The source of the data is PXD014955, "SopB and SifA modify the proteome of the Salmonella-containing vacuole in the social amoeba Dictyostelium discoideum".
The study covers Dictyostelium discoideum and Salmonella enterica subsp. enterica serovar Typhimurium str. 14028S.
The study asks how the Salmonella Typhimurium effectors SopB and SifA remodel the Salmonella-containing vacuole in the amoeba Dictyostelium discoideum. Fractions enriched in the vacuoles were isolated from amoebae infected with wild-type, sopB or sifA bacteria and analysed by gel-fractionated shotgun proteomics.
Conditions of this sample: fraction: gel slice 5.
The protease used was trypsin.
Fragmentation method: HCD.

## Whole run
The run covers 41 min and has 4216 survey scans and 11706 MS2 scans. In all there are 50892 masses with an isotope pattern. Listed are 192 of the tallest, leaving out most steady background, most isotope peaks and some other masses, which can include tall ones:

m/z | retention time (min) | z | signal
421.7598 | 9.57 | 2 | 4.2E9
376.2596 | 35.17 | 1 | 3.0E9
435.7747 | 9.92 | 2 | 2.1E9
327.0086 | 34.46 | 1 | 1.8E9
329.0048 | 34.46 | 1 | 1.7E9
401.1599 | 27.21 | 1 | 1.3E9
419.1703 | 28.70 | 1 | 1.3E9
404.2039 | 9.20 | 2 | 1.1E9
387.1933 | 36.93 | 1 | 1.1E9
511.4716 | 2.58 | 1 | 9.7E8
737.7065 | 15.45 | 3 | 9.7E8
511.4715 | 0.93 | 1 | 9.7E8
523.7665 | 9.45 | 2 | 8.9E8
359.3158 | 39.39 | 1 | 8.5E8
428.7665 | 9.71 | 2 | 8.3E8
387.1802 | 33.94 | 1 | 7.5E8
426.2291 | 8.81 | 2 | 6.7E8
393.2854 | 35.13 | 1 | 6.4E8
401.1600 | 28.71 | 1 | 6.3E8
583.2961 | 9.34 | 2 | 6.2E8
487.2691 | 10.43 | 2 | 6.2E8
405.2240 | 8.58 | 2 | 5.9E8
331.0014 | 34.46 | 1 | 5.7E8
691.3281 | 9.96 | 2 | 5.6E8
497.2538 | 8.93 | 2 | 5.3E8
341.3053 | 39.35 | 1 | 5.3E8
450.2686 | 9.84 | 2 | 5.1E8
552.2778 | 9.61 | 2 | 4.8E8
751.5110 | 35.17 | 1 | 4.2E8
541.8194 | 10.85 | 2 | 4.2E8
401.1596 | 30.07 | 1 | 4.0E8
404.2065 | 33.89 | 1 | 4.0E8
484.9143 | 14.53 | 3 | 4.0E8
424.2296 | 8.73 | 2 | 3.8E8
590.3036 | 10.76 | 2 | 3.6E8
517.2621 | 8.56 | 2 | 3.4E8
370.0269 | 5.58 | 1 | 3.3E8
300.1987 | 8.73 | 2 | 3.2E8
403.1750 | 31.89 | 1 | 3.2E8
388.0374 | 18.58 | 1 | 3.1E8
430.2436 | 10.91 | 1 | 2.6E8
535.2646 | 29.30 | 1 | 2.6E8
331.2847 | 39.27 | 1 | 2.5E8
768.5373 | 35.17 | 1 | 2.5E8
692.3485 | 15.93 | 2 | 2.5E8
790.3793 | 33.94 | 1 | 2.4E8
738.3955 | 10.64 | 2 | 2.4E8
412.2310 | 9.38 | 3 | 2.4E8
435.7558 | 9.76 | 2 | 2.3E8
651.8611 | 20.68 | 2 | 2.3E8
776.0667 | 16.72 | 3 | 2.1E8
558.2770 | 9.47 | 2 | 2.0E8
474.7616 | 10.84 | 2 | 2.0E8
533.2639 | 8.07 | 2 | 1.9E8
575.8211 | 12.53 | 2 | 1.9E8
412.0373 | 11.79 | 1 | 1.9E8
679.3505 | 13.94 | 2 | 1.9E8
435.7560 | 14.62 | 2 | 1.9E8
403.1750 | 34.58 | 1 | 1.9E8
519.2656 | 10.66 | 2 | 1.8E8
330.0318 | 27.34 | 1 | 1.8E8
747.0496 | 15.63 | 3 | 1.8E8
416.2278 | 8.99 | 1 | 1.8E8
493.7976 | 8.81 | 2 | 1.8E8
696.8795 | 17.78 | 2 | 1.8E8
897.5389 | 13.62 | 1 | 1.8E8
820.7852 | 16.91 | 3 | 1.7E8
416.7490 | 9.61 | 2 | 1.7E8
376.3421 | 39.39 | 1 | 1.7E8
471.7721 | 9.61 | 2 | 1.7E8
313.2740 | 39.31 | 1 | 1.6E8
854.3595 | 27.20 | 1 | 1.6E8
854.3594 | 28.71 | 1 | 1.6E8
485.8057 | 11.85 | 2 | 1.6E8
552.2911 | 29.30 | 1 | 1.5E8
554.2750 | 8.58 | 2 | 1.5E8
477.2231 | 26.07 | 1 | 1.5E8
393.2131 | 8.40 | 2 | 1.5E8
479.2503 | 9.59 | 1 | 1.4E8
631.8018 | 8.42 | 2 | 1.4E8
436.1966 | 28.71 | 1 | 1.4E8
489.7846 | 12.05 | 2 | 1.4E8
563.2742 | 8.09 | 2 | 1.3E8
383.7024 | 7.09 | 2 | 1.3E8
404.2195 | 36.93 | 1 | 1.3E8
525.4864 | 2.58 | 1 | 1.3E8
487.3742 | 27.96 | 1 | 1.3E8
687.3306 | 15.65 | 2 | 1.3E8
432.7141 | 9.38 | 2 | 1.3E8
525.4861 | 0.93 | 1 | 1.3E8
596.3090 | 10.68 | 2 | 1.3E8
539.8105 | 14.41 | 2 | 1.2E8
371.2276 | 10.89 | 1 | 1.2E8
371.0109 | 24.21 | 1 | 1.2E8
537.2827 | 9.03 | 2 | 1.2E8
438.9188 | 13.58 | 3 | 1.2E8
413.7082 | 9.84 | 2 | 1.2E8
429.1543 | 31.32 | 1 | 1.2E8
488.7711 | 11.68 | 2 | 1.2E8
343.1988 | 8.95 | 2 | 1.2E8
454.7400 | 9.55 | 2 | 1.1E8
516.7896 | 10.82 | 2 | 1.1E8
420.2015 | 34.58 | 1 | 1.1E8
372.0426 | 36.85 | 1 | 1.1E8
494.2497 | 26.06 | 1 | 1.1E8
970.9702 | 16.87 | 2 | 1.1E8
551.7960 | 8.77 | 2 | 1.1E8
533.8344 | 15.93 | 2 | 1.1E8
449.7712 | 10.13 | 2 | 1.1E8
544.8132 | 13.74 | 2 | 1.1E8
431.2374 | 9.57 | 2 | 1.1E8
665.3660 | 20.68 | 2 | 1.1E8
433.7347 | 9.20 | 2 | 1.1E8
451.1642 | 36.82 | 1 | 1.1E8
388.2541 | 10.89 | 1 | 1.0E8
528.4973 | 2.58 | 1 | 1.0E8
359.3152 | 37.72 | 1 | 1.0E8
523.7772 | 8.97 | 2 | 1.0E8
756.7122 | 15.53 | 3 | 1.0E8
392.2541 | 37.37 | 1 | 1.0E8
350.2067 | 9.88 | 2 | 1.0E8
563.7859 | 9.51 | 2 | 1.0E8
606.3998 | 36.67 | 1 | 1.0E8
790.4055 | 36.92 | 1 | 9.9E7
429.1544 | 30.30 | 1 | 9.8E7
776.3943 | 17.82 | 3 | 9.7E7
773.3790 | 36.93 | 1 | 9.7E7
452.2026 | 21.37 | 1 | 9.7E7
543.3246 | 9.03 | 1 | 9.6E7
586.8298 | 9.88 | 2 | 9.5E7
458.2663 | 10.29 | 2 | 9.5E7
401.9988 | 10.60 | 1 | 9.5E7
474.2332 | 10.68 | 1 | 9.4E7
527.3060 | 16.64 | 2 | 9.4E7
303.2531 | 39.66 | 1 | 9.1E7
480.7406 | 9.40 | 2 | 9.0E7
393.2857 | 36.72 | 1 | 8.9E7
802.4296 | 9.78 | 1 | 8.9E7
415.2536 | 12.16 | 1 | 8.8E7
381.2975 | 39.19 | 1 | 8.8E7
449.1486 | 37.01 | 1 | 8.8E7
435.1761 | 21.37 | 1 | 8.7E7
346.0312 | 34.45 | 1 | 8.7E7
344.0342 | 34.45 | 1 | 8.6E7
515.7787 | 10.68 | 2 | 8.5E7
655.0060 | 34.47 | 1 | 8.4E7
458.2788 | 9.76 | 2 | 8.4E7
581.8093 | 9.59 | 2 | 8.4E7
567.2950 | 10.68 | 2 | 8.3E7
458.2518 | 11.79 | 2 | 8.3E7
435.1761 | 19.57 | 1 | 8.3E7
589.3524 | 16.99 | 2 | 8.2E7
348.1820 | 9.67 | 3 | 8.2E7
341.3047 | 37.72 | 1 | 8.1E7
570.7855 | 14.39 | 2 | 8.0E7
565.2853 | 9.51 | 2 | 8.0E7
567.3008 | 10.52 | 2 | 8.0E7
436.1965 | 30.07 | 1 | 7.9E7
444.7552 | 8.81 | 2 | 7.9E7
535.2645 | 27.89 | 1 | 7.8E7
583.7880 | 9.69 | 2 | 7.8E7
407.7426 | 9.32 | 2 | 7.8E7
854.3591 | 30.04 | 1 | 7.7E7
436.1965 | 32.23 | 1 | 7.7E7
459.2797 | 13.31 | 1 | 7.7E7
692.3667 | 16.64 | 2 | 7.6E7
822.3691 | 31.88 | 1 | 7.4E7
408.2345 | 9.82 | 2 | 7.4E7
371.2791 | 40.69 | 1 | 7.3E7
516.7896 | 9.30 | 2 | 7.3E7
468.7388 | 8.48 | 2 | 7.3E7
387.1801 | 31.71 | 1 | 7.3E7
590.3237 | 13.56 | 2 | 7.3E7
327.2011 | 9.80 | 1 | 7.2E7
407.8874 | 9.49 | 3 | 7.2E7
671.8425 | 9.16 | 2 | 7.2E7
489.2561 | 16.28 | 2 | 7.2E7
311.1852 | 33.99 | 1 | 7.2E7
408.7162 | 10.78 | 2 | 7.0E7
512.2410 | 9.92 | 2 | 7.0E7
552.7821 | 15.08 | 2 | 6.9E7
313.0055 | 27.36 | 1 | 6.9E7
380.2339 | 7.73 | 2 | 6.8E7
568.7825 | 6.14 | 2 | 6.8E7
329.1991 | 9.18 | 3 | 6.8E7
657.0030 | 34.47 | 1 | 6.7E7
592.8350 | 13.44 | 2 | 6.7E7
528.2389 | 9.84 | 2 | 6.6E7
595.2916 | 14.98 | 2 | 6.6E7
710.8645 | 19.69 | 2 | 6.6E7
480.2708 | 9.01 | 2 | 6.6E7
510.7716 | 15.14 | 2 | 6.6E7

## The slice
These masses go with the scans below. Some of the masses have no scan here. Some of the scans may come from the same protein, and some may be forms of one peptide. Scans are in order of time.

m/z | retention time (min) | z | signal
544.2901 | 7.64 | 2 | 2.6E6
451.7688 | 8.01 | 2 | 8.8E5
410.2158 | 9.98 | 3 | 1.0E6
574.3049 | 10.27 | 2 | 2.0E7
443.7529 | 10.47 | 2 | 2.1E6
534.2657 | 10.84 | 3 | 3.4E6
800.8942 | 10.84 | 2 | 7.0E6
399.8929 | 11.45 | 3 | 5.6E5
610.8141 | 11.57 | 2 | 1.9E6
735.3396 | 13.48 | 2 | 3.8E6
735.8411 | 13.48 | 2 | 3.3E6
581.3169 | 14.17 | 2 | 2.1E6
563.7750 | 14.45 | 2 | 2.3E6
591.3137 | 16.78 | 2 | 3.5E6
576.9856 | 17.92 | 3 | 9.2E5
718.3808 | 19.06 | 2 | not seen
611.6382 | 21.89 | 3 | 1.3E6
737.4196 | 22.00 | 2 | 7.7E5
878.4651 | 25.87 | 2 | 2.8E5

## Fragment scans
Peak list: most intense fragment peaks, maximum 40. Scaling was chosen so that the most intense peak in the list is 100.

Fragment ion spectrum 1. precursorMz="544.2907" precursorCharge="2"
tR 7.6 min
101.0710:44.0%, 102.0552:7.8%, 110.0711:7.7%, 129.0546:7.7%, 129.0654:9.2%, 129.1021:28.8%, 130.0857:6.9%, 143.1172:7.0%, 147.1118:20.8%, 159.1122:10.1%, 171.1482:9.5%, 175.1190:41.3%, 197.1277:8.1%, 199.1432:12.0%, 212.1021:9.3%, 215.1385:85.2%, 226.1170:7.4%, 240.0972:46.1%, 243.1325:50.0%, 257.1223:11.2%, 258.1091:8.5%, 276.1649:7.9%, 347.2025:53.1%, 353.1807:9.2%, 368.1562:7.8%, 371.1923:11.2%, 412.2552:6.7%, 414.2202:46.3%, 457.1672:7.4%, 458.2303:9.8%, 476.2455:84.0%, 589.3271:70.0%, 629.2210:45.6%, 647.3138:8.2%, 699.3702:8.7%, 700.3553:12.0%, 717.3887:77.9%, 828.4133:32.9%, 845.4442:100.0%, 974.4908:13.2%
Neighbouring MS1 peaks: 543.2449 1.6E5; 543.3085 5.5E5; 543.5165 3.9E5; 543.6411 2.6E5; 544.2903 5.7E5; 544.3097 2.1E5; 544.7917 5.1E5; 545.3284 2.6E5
Rank 1: LEQQIEATR (99%)
Source protein: Cortexillin-1 (ctxA, Q54HG2)
Matched peaks: 101.0710 = Imm-Q | 102.0552 = Imm-E | 175.1190 = y1 | 215.1385 = a2 | 240.0972 = int(EQ-H2O) | 243.1325 = b2 | 257.1223 = int(QQ) | 258.1091 = int(EQ) | 276.1649 = y2 | 347.2025 = y3 | 353.1807 = b3-H2O | 371.1923 = b3 | 414.2202 = y7-H2O++ | 458.2303 = y4-H2O | 476.2455 = y4 | 589.3271 = y5 | 699.3702 = y6-H2O | 700.3553 = y6-NH3 | 717.3887 = y6 | 828.4133 = y7-NH3 | 845.4442 = y7 | 974.4908 = y8

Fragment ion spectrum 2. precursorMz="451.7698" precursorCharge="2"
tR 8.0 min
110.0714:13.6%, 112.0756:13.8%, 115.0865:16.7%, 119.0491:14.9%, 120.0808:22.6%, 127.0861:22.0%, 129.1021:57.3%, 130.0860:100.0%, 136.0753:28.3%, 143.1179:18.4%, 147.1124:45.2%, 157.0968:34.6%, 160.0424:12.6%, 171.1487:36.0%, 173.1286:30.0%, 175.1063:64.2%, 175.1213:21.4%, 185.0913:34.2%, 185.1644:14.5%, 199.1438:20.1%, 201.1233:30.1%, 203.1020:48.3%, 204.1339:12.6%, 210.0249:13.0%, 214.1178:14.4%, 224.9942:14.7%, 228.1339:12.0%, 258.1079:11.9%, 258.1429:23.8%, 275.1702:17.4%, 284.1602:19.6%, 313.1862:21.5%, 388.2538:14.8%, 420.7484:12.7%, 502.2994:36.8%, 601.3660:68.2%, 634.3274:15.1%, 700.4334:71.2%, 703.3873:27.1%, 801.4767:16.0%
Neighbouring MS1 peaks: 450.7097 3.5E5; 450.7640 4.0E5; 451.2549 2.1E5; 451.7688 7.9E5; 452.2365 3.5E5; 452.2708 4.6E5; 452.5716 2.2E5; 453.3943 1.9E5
Rank 1: TTVVNLQK (99%)
Source protein: DUF814 family protein (DDB_G0289583, Q54HA7)
Matched peaks: 129.1021 = y1-H2O | 130.0860 = y1-NH3 | 147.1124 = y1 | 171.1487 = int(VV-CO) | 173.1286 = int(TV-CO) | 175.1063 = a2 | 185.0913 = b2-H2O | 199.1438 = int(VV) | 201.1233 = int(TV) | 203.1020 = b2 | 214.1178 = int(VN) | 228.1339 = int(NL) | 258.1429 = y2-NH3 | 275.1702 = y2 | 284.1602 = b3-H2O | 313.1862 = int(VVN) | 388.2538 = y3 | 502.2994 = y4 | 601.3660 = y5 | 700.4334 = y6 | 801.4767 = y7

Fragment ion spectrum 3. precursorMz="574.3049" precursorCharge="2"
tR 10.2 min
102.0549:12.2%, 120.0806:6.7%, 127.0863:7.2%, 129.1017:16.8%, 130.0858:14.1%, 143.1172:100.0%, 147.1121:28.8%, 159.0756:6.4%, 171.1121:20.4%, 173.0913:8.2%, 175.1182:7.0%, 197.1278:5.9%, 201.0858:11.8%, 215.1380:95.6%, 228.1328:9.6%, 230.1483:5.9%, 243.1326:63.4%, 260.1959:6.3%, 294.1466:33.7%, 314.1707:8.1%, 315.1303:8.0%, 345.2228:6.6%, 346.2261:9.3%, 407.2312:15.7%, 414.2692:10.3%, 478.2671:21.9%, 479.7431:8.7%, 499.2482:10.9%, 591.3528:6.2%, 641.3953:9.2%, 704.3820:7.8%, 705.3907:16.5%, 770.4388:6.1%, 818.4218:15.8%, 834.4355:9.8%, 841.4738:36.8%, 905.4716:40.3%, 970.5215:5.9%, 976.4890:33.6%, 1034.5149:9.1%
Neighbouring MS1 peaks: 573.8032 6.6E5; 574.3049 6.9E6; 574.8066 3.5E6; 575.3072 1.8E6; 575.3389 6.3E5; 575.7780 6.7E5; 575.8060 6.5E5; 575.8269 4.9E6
Rank 1: LEAENLAIM[Oxidation]K (99%)
Source protein: Cortexillin-1 (ctxA, Q54HG2)
Matched peaks: 102.0549 = Imm-E | 129.1017 = y1-H2O | 130.0858 = y1-NH3 | 147.1121 = y1 | 173.0913 = int(EA-CO) | 201.0858 = int(EA) | 215.1380 = a2 | 230.1483 = y2-CH4SO | 243.1326 = b2 | 294.1466 = y2 | 314.1707 = b3 | 315.1303 = int(AEN) | 407.2312 = y3 | 414.2692 = y4-CH4SO | 478.2671 = y4 | 591.3528 = y5 | 641.3953 = y6-CH4SO | 705.3907 = y6 | 770.4388 = y7-CH4SO | 834.4355 = y7 | 841.4738 = y8-CH4SO | 905.4716 = y8 | 970.5215 = y9-CH4SO | 1034.5149 = y9
Probable co-eluting peptide: GIGTNESDLIK, 2+, precursor 573.80. Ions: 171.1121 = b2 | 228.1328 = b3 | 260.1959 = y2 | 704.3820 = y6 | 818.4218 = y7 | 976.4890 = y9

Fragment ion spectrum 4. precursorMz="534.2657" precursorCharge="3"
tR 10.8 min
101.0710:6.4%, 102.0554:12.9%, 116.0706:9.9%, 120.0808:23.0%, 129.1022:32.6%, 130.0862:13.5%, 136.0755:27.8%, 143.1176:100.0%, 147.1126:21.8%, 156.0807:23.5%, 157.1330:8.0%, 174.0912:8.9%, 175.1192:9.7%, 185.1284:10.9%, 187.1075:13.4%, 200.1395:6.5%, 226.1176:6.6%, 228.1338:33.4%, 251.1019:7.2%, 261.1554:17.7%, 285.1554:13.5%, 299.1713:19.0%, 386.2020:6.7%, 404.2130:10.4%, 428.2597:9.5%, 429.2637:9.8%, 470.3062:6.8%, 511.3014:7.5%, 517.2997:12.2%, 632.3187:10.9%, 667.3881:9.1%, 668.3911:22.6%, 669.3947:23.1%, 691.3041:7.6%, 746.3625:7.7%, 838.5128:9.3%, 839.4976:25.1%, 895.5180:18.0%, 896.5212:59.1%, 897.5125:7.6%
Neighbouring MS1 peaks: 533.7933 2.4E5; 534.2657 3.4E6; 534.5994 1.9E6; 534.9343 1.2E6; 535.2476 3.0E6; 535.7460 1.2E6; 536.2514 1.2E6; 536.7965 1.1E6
Rank 1: VQALEEANNDLE[Methyl]NK (90%)
Source protein: Keratin, type I cytoskeletal 9 (KRT9, P35527, Homo sapiens) (or a close relative), a common contaminant
Matched peaks: 101.0710 = Imm-Q | 102.0554 = Imm-E | 129.1022 = y1-H2O | 130.0862 = y1-NH3 | 147.1126 = y1 | 200.1395 = a2 | 228.1338 = b2 | 261.1554 = y2 | 299.1713 = b3 | 386.2020 = y3-H2O | 404.2130 = y3 | 517.2997 = y4 | 632.3187 = y5 | 746.3625 = y6

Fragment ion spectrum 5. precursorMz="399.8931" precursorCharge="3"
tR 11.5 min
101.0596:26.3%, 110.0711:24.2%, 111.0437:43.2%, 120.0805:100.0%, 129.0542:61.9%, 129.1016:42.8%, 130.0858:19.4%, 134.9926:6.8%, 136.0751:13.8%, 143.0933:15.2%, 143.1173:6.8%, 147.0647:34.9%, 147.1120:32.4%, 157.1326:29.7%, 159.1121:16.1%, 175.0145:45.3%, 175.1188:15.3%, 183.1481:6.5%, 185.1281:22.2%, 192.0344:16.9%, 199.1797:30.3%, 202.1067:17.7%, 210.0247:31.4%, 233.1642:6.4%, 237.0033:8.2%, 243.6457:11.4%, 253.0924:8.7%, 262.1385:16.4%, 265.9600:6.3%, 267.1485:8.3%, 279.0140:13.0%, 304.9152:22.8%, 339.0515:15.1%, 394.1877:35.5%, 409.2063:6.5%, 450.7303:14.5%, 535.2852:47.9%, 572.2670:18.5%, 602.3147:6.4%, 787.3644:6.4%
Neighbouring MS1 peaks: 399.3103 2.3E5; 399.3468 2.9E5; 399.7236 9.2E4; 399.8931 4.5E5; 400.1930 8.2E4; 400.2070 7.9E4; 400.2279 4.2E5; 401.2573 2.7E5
Rank 1: IALLHDPGSFK (85%)
Source protein: Calcineurin-like phosphoesterase domain-containing protein (DDB_G0284223, Q54PY8)
Matched peaks: 110.0711 = Imm-H | 120.0805 = Imm-F | 129.1016 = y1-H2O | 130.0858 = y1-NH3 | 147.1120 = y1 | 157.1326 = a2 | 185.1281 = b2 | 394.1877 = y7++ | 450.7303 = y8++ | 535.2852 = y5 | 787.3644 = y7

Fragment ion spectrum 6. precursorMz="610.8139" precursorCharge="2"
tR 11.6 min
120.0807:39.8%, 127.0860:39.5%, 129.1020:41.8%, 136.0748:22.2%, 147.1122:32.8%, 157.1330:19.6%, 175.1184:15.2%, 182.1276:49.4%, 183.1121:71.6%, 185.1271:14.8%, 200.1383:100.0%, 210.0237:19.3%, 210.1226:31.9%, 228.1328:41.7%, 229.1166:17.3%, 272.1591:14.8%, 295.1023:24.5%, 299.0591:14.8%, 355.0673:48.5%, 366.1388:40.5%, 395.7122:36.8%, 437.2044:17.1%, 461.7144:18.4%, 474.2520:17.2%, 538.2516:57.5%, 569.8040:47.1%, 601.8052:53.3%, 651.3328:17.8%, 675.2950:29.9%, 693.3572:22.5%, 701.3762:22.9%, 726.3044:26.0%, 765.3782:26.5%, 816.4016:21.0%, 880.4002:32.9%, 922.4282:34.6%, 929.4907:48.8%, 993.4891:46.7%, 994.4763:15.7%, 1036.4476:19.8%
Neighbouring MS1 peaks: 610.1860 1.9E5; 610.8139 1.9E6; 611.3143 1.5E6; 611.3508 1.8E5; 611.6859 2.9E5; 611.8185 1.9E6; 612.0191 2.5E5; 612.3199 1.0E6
Rank 1: QVLDNLTM[Oxidation]E[Methyl]K (90%)
Source protein: Keratin, type I cytoskeletal 9 (KRT9, P35527, Homo sapiens) (or a close relative), a common contaminant
Matched peaks: 129.1020 = y1-H2O | 147.1122 = y1 | 200.1383 = a2 | 210.1226 = b2-H2O | 228.1328 = b2 | 272.1591 = y2-H2O | 437.2044 = y3 | 474.2520 = y4-CH4SO | 538.2516 = y4 | 601.8052 = parent-H2O++ | 651.3328 = y5 | 701.3762 = y6-CH4SO | 765.3782 = y6 | 816.4016 = y7-CH4SO | 880.4002 = y7 | 929.4907 = y8-CH4SO | 993.4891 = y8

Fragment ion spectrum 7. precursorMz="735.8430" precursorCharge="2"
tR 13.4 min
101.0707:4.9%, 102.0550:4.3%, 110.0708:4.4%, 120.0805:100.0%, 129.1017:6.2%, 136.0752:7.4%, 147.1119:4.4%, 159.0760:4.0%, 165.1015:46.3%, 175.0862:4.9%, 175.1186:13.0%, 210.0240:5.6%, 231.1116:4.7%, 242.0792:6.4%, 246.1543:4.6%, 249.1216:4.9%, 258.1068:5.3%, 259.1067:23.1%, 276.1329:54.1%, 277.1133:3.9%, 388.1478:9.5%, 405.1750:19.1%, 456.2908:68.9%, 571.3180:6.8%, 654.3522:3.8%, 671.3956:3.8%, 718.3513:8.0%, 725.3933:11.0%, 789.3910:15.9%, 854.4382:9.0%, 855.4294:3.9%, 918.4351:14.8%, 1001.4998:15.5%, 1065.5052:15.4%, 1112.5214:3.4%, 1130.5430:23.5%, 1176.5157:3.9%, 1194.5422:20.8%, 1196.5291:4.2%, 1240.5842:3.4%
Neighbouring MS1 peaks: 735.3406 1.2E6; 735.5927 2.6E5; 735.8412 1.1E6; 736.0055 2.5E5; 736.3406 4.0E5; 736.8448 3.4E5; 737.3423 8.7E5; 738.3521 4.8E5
Rank 1: FQEFEAM[Oxidation]DPIAR selected as M+1 (99%)
Source protein: Cortexillin-1 (ctxA, Q54HG2)
Matched peaks: 101.0707 = Imm-Q | 102.0550 = Imm-E | 120.0805 = Imm-F | 175.1186 = y1 | 246.1543 = y2 | 258.1068 = int(QE) | 259.1067 = b2-NH3 | 276.1329 = b2 | 388.1478 = b3-NH3 | 405.1750 = b3 | 456.2908 = y4 | 571.3180 = y5 | 654.3522 = y6-CH4SO | 718.3513 = y6 | 725.3933 = y7-CH4SO | 789.3910 = y7 | 854.4382 = y8-CH4SO | 918.4351 = y8 | 1001.4998 = y9-CH4SO | 1065.5052 = y9 | 1130.5430 = y10-CH4SO | 1194.5422 = y10

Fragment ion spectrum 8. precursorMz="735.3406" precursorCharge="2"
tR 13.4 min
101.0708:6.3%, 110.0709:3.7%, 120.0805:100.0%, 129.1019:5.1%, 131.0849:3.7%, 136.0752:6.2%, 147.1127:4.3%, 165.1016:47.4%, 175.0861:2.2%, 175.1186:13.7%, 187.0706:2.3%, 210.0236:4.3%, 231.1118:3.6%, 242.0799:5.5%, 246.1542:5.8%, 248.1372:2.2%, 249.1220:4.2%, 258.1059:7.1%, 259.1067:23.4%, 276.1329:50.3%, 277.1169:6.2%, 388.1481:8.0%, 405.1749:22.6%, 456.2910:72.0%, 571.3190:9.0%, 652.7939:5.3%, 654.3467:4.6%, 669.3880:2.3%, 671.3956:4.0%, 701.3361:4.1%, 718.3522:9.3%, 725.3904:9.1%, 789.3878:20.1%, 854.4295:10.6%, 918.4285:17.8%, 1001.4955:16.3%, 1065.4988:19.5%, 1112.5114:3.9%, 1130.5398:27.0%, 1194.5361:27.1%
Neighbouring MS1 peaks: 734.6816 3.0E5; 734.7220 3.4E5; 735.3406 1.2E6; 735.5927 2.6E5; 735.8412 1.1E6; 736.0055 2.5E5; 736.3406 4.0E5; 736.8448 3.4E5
Rank 1: FQEFEAM[Oxidation]DPIAR (99%)
Source protein: Cortexillin-1 (ctxA, Q54HG2)
Matched peaks: 101.0708 = Imm-Q | 120.0805 = Imm-F | 175.1186 = y1 | 246.1542 = y2 | 248.1372 = a2 | 249.1220 = int(EF-CO) | 258.1059 = int(QE) | 259.1067 = b2-NH3 | 276.1329 = b2 | 277.1169 = int(EF) | 388.1481 = b3-NH3 | 405.1749 = b3 | 456.2910 = y4 | 571.3190 = y5 | 652.7939 = y11-H2O++ | 718.3522 = y6 | 725.3904 = y7-CH4SO | 789.3878 = y7 | 854.4295 = y8-CH4SO | 918.4285 = y8 | 1001.4955 = y9-CH4SO | 1065.4988 = y9 | 1130.5398 = y10-CH4SO | 1194.5361 = y10

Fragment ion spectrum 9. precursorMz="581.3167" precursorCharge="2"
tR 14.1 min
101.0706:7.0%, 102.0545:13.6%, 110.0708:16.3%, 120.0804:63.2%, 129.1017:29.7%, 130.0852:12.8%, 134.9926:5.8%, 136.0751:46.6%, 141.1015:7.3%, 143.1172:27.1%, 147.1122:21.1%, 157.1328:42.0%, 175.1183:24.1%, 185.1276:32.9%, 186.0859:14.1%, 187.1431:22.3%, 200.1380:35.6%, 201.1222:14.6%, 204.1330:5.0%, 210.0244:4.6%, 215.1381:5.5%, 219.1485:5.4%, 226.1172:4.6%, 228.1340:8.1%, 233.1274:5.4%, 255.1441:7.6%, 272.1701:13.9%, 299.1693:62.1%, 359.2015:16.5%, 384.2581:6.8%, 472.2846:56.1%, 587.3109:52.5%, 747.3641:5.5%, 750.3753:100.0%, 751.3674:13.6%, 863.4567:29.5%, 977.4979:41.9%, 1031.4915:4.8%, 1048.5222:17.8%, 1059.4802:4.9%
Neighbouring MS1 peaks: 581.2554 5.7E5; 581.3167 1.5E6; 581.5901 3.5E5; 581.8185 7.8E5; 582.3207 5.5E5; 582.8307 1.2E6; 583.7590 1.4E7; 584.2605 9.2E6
Rank 1: LANLYDLSPR (99%)
Source protein: DUF814 family protein (DDB_G0289583, Q54HA7)
Matched peaks: 136.0751 = Imm-Y | 157.1328 = a2 | 175.1183 = y1 | 185.1276 = b2 | 186.0859 = int(AN) | 200.1380 = int(NL-CO) | 201.1222 = int(LS) | 228.1340 = int(NL) | 255.1441 = y2-NH3 | 272.1701 = y2 | 299.1693 = b3 | 359.2015 = y3 | 472.2846 = y4 | 587.3109 = y5 | 750.3753 = y6 | 863.4567 = y7 | 977.4979 = y8

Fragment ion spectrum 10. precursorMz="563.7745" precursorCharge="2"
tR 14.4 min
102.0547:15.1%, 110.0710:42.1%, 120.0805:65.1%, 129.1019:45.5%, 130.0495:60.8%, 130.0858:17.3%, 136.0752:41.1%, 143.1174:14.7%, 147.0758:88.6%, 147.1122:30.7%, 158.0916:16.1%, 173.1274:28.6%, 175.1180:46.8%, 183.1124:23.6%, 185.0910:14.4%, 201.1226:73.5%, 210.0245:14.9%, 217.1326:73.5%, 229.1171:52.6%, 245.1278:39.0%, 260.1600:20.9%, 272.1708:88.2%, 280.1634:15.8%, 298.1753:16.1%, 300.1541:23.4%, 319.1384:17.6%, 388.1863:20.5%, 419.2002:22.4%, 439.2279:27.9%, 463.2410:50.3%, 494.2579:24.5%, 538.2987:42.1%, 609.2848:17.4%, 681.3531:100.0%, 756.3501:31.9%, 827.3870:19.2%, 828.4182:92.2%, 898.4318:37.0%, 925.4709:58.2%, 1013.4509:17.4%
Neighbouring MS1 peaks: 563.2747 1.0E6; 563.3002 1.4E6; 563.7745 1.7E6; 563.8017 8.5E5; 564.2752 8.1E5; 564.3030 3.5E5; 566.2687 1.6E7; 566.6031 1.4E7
Rank 1: LN[Deamidated]AAFDFAEK (99%)
Source protein: Cortexillin-1 (ctxA, Q54HG2) (or a close relative)
Matched peaks: 102.0547 = Imm-E | 120.0805 = Imm-F | 129.1019 = y1-H2O | 130.0858 = y1-NH3 | 147.1122 = y1 | 201.1226 = a2 | 229.1171 = b2 | 300.1541 = b3 | 494.2579 = y4 | 609.2848 = y5 | 756.3501 = y6 | 827.3870 = y7 | 898.4318 = y8 | 1013.4509 = y9

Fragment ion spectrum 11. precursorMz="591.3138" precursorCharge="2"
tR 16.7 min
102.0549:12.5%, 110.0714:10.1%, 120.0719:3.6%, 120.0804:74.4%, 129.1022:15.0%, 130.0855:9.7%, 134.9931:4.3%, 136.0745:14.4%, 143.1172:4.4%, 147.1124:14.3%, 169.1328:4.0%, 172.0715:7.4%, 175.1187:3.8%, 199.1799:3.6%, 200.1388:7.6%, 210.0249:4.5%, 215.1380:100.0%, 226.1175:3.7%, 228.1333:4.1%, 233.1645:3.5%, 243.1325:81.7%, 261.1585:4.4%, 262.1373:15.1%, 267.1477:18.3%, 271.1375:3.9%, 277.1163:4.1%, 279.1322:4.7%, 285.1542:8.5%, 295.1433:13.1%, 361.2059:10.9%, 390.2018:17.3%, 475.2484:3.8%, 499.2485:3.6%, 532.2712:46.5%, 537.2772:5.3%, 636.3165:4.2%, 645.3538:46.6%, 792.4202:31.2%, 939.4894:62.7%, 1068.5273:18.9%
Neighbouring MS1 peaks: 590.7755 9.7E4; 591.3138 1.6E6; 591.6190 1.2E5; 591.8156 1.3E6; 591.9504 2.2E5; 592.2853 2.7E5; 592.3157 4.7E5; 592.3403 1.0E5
Rank 1: IEFFLGNVDK (99%)
Source protein: Aldehyde dehydrogenase (DDB_G0276305, Q551V0)
Matched peaks: 102.0549 = Imm-E | 120.0804 = Imm-F | 129.1022 = y1-H2O | 130.0855 = y1-NH3 | 147.1124 = y1 | 172.0715 = int(GN) | 215.1380 = a2 | 233.1645 = int(FL-CO) | 243.1325 = b2 | 261.1585 = int(FL) | 262.1373 = y2 | 267.1477 = int(FF-CO) | 271.1375 = int(GNV) | 277.1163 = int(EF) | 285.1542 = int(LGN) | 295.1433 = int(FF) | 361.2059 = y3 | 390.2018 = b3 | 475.2484 = y4 | 532.2712 = y5 | 645.3538 = y6 | 792.4202 = y7 | 939.4894 = y8 | 1068.5273 = y9

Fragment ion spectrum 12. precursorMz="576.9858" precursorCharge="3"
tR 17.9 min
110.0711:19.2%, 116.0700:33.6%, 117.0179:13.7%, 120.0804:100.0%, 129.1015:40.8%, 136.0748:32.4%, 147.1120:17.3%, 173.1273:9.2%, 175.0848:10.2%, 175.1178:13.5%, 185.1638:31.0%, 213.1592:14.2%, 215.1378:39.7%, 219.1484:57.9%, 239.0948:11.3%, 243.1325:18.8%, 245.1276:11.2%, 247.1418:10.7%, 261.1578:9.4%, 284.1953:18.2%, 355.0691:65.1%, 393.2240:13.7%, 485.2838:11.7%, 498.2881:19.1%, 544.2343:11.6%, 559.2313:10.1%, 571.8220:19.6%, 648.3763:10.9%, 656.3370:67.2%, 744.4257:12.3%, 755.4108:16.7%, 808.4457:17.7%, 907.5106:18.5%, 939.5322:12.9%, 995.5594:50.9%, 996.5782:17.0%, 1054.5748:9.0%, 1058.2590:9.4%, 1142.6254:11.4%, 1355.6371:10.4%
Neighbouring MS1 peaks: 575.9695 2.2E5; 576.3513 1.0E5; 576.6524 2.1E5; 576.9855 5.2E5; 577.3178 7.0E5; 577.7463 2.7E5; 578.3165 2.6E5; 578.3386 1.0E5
Rank 1: IEGSSIFPIHNVFIR (99%)
Source protein: Small ribosomal subunit protein eS1 (rps3a, Q54ZW5)
Matched peaks: 110.0711 = Imm-H | 120.0804 = Imm-F | 175.1178 = y1 | 215.1378 = a2 | 243.1325 = b2 | 393.2240 = y6++ | 498.2881 = y8++ | 571.8220 = y9++ | 648.3763 = y5 | 995.5594 = y8 | 1142.6254 = y9

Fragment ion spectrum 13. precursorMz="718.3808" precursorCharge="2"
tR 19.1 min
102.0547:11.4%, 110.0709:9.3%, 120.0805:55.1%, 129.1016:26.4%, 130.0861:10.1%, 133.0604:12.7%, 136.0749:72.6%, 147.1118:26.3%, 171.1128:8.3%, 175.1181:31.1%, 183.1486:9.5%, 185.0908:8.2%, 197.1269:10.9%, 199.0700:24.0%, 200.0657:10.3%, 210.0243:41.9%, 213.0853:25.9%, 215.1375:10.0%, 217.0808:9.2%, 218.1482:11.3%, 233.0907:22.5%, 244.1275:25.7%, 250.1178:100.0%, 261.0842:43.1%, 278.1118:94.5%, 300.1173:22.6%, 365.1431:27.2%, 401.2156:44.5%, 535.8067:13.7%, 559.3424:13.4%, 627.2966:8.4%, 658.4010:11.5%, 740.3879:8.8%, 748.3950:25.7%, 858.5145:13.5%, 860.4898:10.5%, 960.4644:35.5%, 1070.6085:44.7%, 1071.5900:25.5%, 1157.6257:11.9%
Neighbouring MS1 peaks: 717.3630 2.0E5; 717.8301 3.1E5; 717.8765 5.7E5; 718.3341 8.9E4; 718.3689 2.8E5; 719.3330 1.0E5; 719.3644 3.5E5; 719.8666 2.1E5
Rank 1: NYSPDSLVDLIAK selected as M+1 (99%)
Source protein: Elongator complex protein 3 (elp3, Q1ZXC6)
Matched peaks: 129.1016 = y1-H2O | 130.0861 = y1-NH3 | 136.0749 = Imm-Y | 147.1118 = y1 | 185.0908 = int(SP) | 213.0853 = int(PD) | 218.1482 = y2 | 250.1178 = a2 | 261.0842 = b2-NH3 | 278.1118 = b2 | 300.1173 = int(SPD) | 365.1431 = b3 | 535.8067 = y10++ | 559.3424 = y5 | 627.2966 = int(PDSLVD) | 658.4010 = y6 | 858.5145 = y8 | 1070.6085 = y10 | 1157.6257 = y11

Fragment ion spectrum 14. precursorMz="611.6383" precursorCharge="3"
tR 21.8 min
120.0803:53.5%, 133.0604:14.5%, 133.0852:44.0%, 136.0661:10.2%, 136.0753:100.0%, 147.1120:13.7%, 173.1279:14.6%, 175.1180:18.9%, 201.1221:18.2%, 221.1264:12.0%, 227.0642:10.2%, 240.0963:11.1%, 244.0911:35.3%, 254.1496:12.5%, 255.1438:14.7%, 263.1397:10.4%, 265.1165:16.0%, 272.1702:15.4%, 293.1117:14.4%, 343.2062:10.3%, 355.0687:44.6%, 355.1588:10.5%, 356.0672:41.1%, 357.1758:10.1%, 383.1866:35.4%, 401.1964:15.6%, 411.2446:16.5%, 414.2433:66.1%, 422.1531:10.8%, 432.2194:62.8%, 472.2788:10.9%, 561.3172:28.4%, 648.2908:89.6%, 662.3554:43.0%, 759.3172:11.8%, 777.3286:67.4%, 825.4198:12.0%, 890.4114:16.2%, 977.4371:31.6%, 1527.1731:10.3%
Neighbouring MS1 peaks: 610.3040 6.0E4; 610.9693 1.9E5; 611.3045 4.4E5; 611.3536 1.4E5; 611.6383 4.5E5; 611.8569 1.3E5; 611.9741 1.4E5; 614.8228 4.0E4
Rank 1: DQLNSLLASLESEGAER selected as M+1 (95%)
Source protein: Cortexillin-1 (ctxA, Q54HG2)
Matched peaks: 175.1180 = y1 | 227.0642 = b2-NH3 | 244.0911 = b2 | 357.1758 = b3 | 432.2194 = y4 | 648.2908 = y6 | 759.3172 = y7-H2O | 777.3286 = y7 | 890.4114 = y8 | 977.4371 = y9

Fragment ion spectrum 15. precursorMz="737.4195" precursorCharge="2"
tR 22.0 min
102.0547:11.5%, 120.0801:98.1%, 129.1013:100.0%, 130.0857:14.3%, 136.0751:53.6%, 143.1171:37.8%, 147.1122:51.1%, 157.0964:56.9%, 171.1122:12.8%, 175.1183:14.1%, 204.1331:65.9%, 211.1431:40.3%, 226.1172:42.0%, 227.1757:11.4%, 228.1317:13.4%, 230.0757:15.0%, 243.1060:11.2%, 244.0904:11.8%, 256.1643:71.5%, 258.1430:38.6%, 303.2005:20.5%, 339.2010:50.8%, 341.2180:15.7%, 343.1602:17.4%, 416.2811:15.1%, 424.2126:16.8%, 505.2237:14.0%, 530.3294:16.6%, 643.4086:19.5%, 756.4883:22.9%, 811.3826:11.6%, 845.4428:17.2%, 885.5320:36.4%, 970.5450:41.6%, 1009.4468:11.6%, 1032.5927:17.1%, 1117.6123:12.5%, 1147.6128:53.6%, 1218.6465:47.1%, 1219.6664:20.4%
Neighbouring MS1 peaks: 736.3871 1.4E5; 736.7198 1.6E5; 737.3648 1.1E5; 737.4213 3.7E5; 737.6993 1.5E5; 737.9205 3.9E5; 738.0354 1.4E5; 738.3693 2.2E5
Rank 1: VGVADFELLNLVGK (99%)
Source protein: RAC family serine/threonine-protein kinase homolog (pkbA, P54644)
Matched peaks: 102.0547 = Imm-E | 120.0801 = Imm-F | 129.1013 = a2 | 130.0857 = y1-NH3 | 143.1171 = int(VA-CO) | 147.1122 = y1 | 157.0964 = b2 | 171.1122 = int(VA) | 204.1331 = y2 | 227.1757 = int(LL) | 228.1317 = int(LN) | 256.1643 = b3 | 303.2005 = y3 | 341.2180 = int(LLN) | 343.1602 = int(GVAD) | 416.2811 = y4 | 424.2126 = b5-H2O | 505.2237 = int(DFEL) | 530.3294 = y5 | 643.4086 = y6 | 756.4883 = y7 | 885.5320 = y8 | 1032.5927 = y9 | 1147.6128 = y10 | 1218.6465 = y11

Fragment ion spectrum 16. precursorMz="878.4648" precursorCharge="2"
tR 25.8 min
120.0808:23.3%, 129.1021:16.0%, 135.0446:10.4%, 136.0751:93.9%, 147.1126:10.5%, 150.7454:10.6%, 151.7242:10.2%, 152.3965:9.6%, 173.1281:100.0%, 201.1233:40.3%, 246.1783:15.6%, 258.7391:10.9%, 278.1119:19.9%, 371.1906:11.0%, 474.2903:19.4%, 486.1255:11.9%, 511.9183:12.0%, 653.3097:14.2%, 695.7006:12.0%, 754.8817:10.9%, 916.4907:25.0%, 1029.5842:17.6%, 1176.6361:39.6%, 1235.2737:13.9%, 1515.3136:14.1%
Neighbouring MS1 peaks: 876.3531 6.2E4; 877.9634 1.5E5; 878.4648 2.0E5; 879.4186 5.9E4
Rank 1: SIYNTFIDDLVEVVK selected as M+1 (99%)
Source protein: Aldehyde dehydrogenase (DDB_G0276305, Q551V0)
Matched peaks: 120.0808 = Imm-F | 129.1021 = y1-H2O | 136.0751 = Imm-Y | 147.1126 = y1 | 173.1281 = a2 | 201.1233 = b2 | 246.1783 = y2 | 278.1119 = int(YN) | 474.2903 = y4 | 916.4907 = y8 | 1029.5842 = y9 | 1176.6361 = y10

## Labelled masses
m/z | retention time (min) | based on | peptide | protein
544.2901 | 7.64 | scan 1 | LEQQIEATR | ctxA
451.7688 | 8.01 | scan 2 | TTVVNLQK | DUF814 family protein (Q54HA7)
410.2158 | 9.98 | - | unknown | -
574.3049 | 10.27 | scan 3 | LEAENLAIM[Oxidation]K | ctxA
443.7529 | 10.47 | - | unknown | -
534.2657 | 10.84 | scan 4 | VQALEEANNDLE[Methyl]NK | KRT9 of Homo sapiens (or a close relative), a contaminant
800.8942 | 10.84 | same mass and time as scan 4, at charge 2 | VQALEEANNDLE[Methyl]NK | KRT9 of Homo sapiens (or a close relative), a contaminant
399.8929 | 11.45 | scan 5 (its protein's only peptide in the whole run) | IALLHDPGSFK | Calcineurin-like phosphoesterase domain-containing protein (Q54PY8) (rests on one peptide)
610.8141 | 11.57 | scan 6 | QVLDNLTM[Oxidation]E[Methyl]K | KRT9 of Homo sapiens (or a close relative), a contaminant
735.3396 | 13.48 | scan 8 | FQEFEAM[Oxidation]DPIAR | ctxA
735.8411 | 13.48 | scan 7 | FQEFEAM[Oxidation]DPIAR selected as M+1 | ctxA
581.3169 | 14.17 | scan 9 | LANLYDLSPR | DUF814 family protein (Q54HA7)
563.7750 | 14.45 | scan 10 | LN[Deamidated]AAFDFAEK | ctxA (or a close relative)
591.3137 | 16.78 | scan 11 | IEFFLGNVDK | Aldehyde dehydrogenase (Q551V0)
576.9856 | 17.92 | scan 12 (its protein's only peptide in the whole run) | IEGSSIFPIHNVFIR | rps3a (rests on one peptide)
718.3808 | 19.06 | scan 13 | NYSPDSLVDLIAK selected as M+1 | elp3
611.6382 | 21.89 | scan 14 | DQLNSLLASLESEGAER selected as M+1 | ctxA
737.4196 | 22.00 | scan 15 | VGVADFELLNLVGK | pkbA
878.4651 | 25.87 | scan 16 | SIYNTFIDDLVEVVK selected as M+1 | Aldehyde dehydrogenase (Q551V0)

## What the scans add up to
- Scans 1, 3, 7, 8, 10 and 14: 5 peptides of Cortexillin-1 (ctxA, Q54HG2). These scans cover residues 173-194, 270-286, 342-350 and 414-423 of its 444 residues. 1 of the peptides could also come from a close relative.
- Scans 2 and 9: 2 peptides of DUF814 family protein (DDB_G0289583, Q54HA7). These scans cover residues 12-19 and 26-35 of its 1268 residues.
- Scans 4 and 6: 2 peptides of Keratin, type I cytoskeletal 9 (KRT9, P35527, Homo sapiens), a common contaminant. These scans cover residues 171-184 and 262-271 of its 623 residues.
- Scans 11 and 16: 2 peptides of Aldehyde dehydrogenase (DDB_G0276305, Q551V0). These scans cover residues 154-163 and 336-350 of its 625 residues.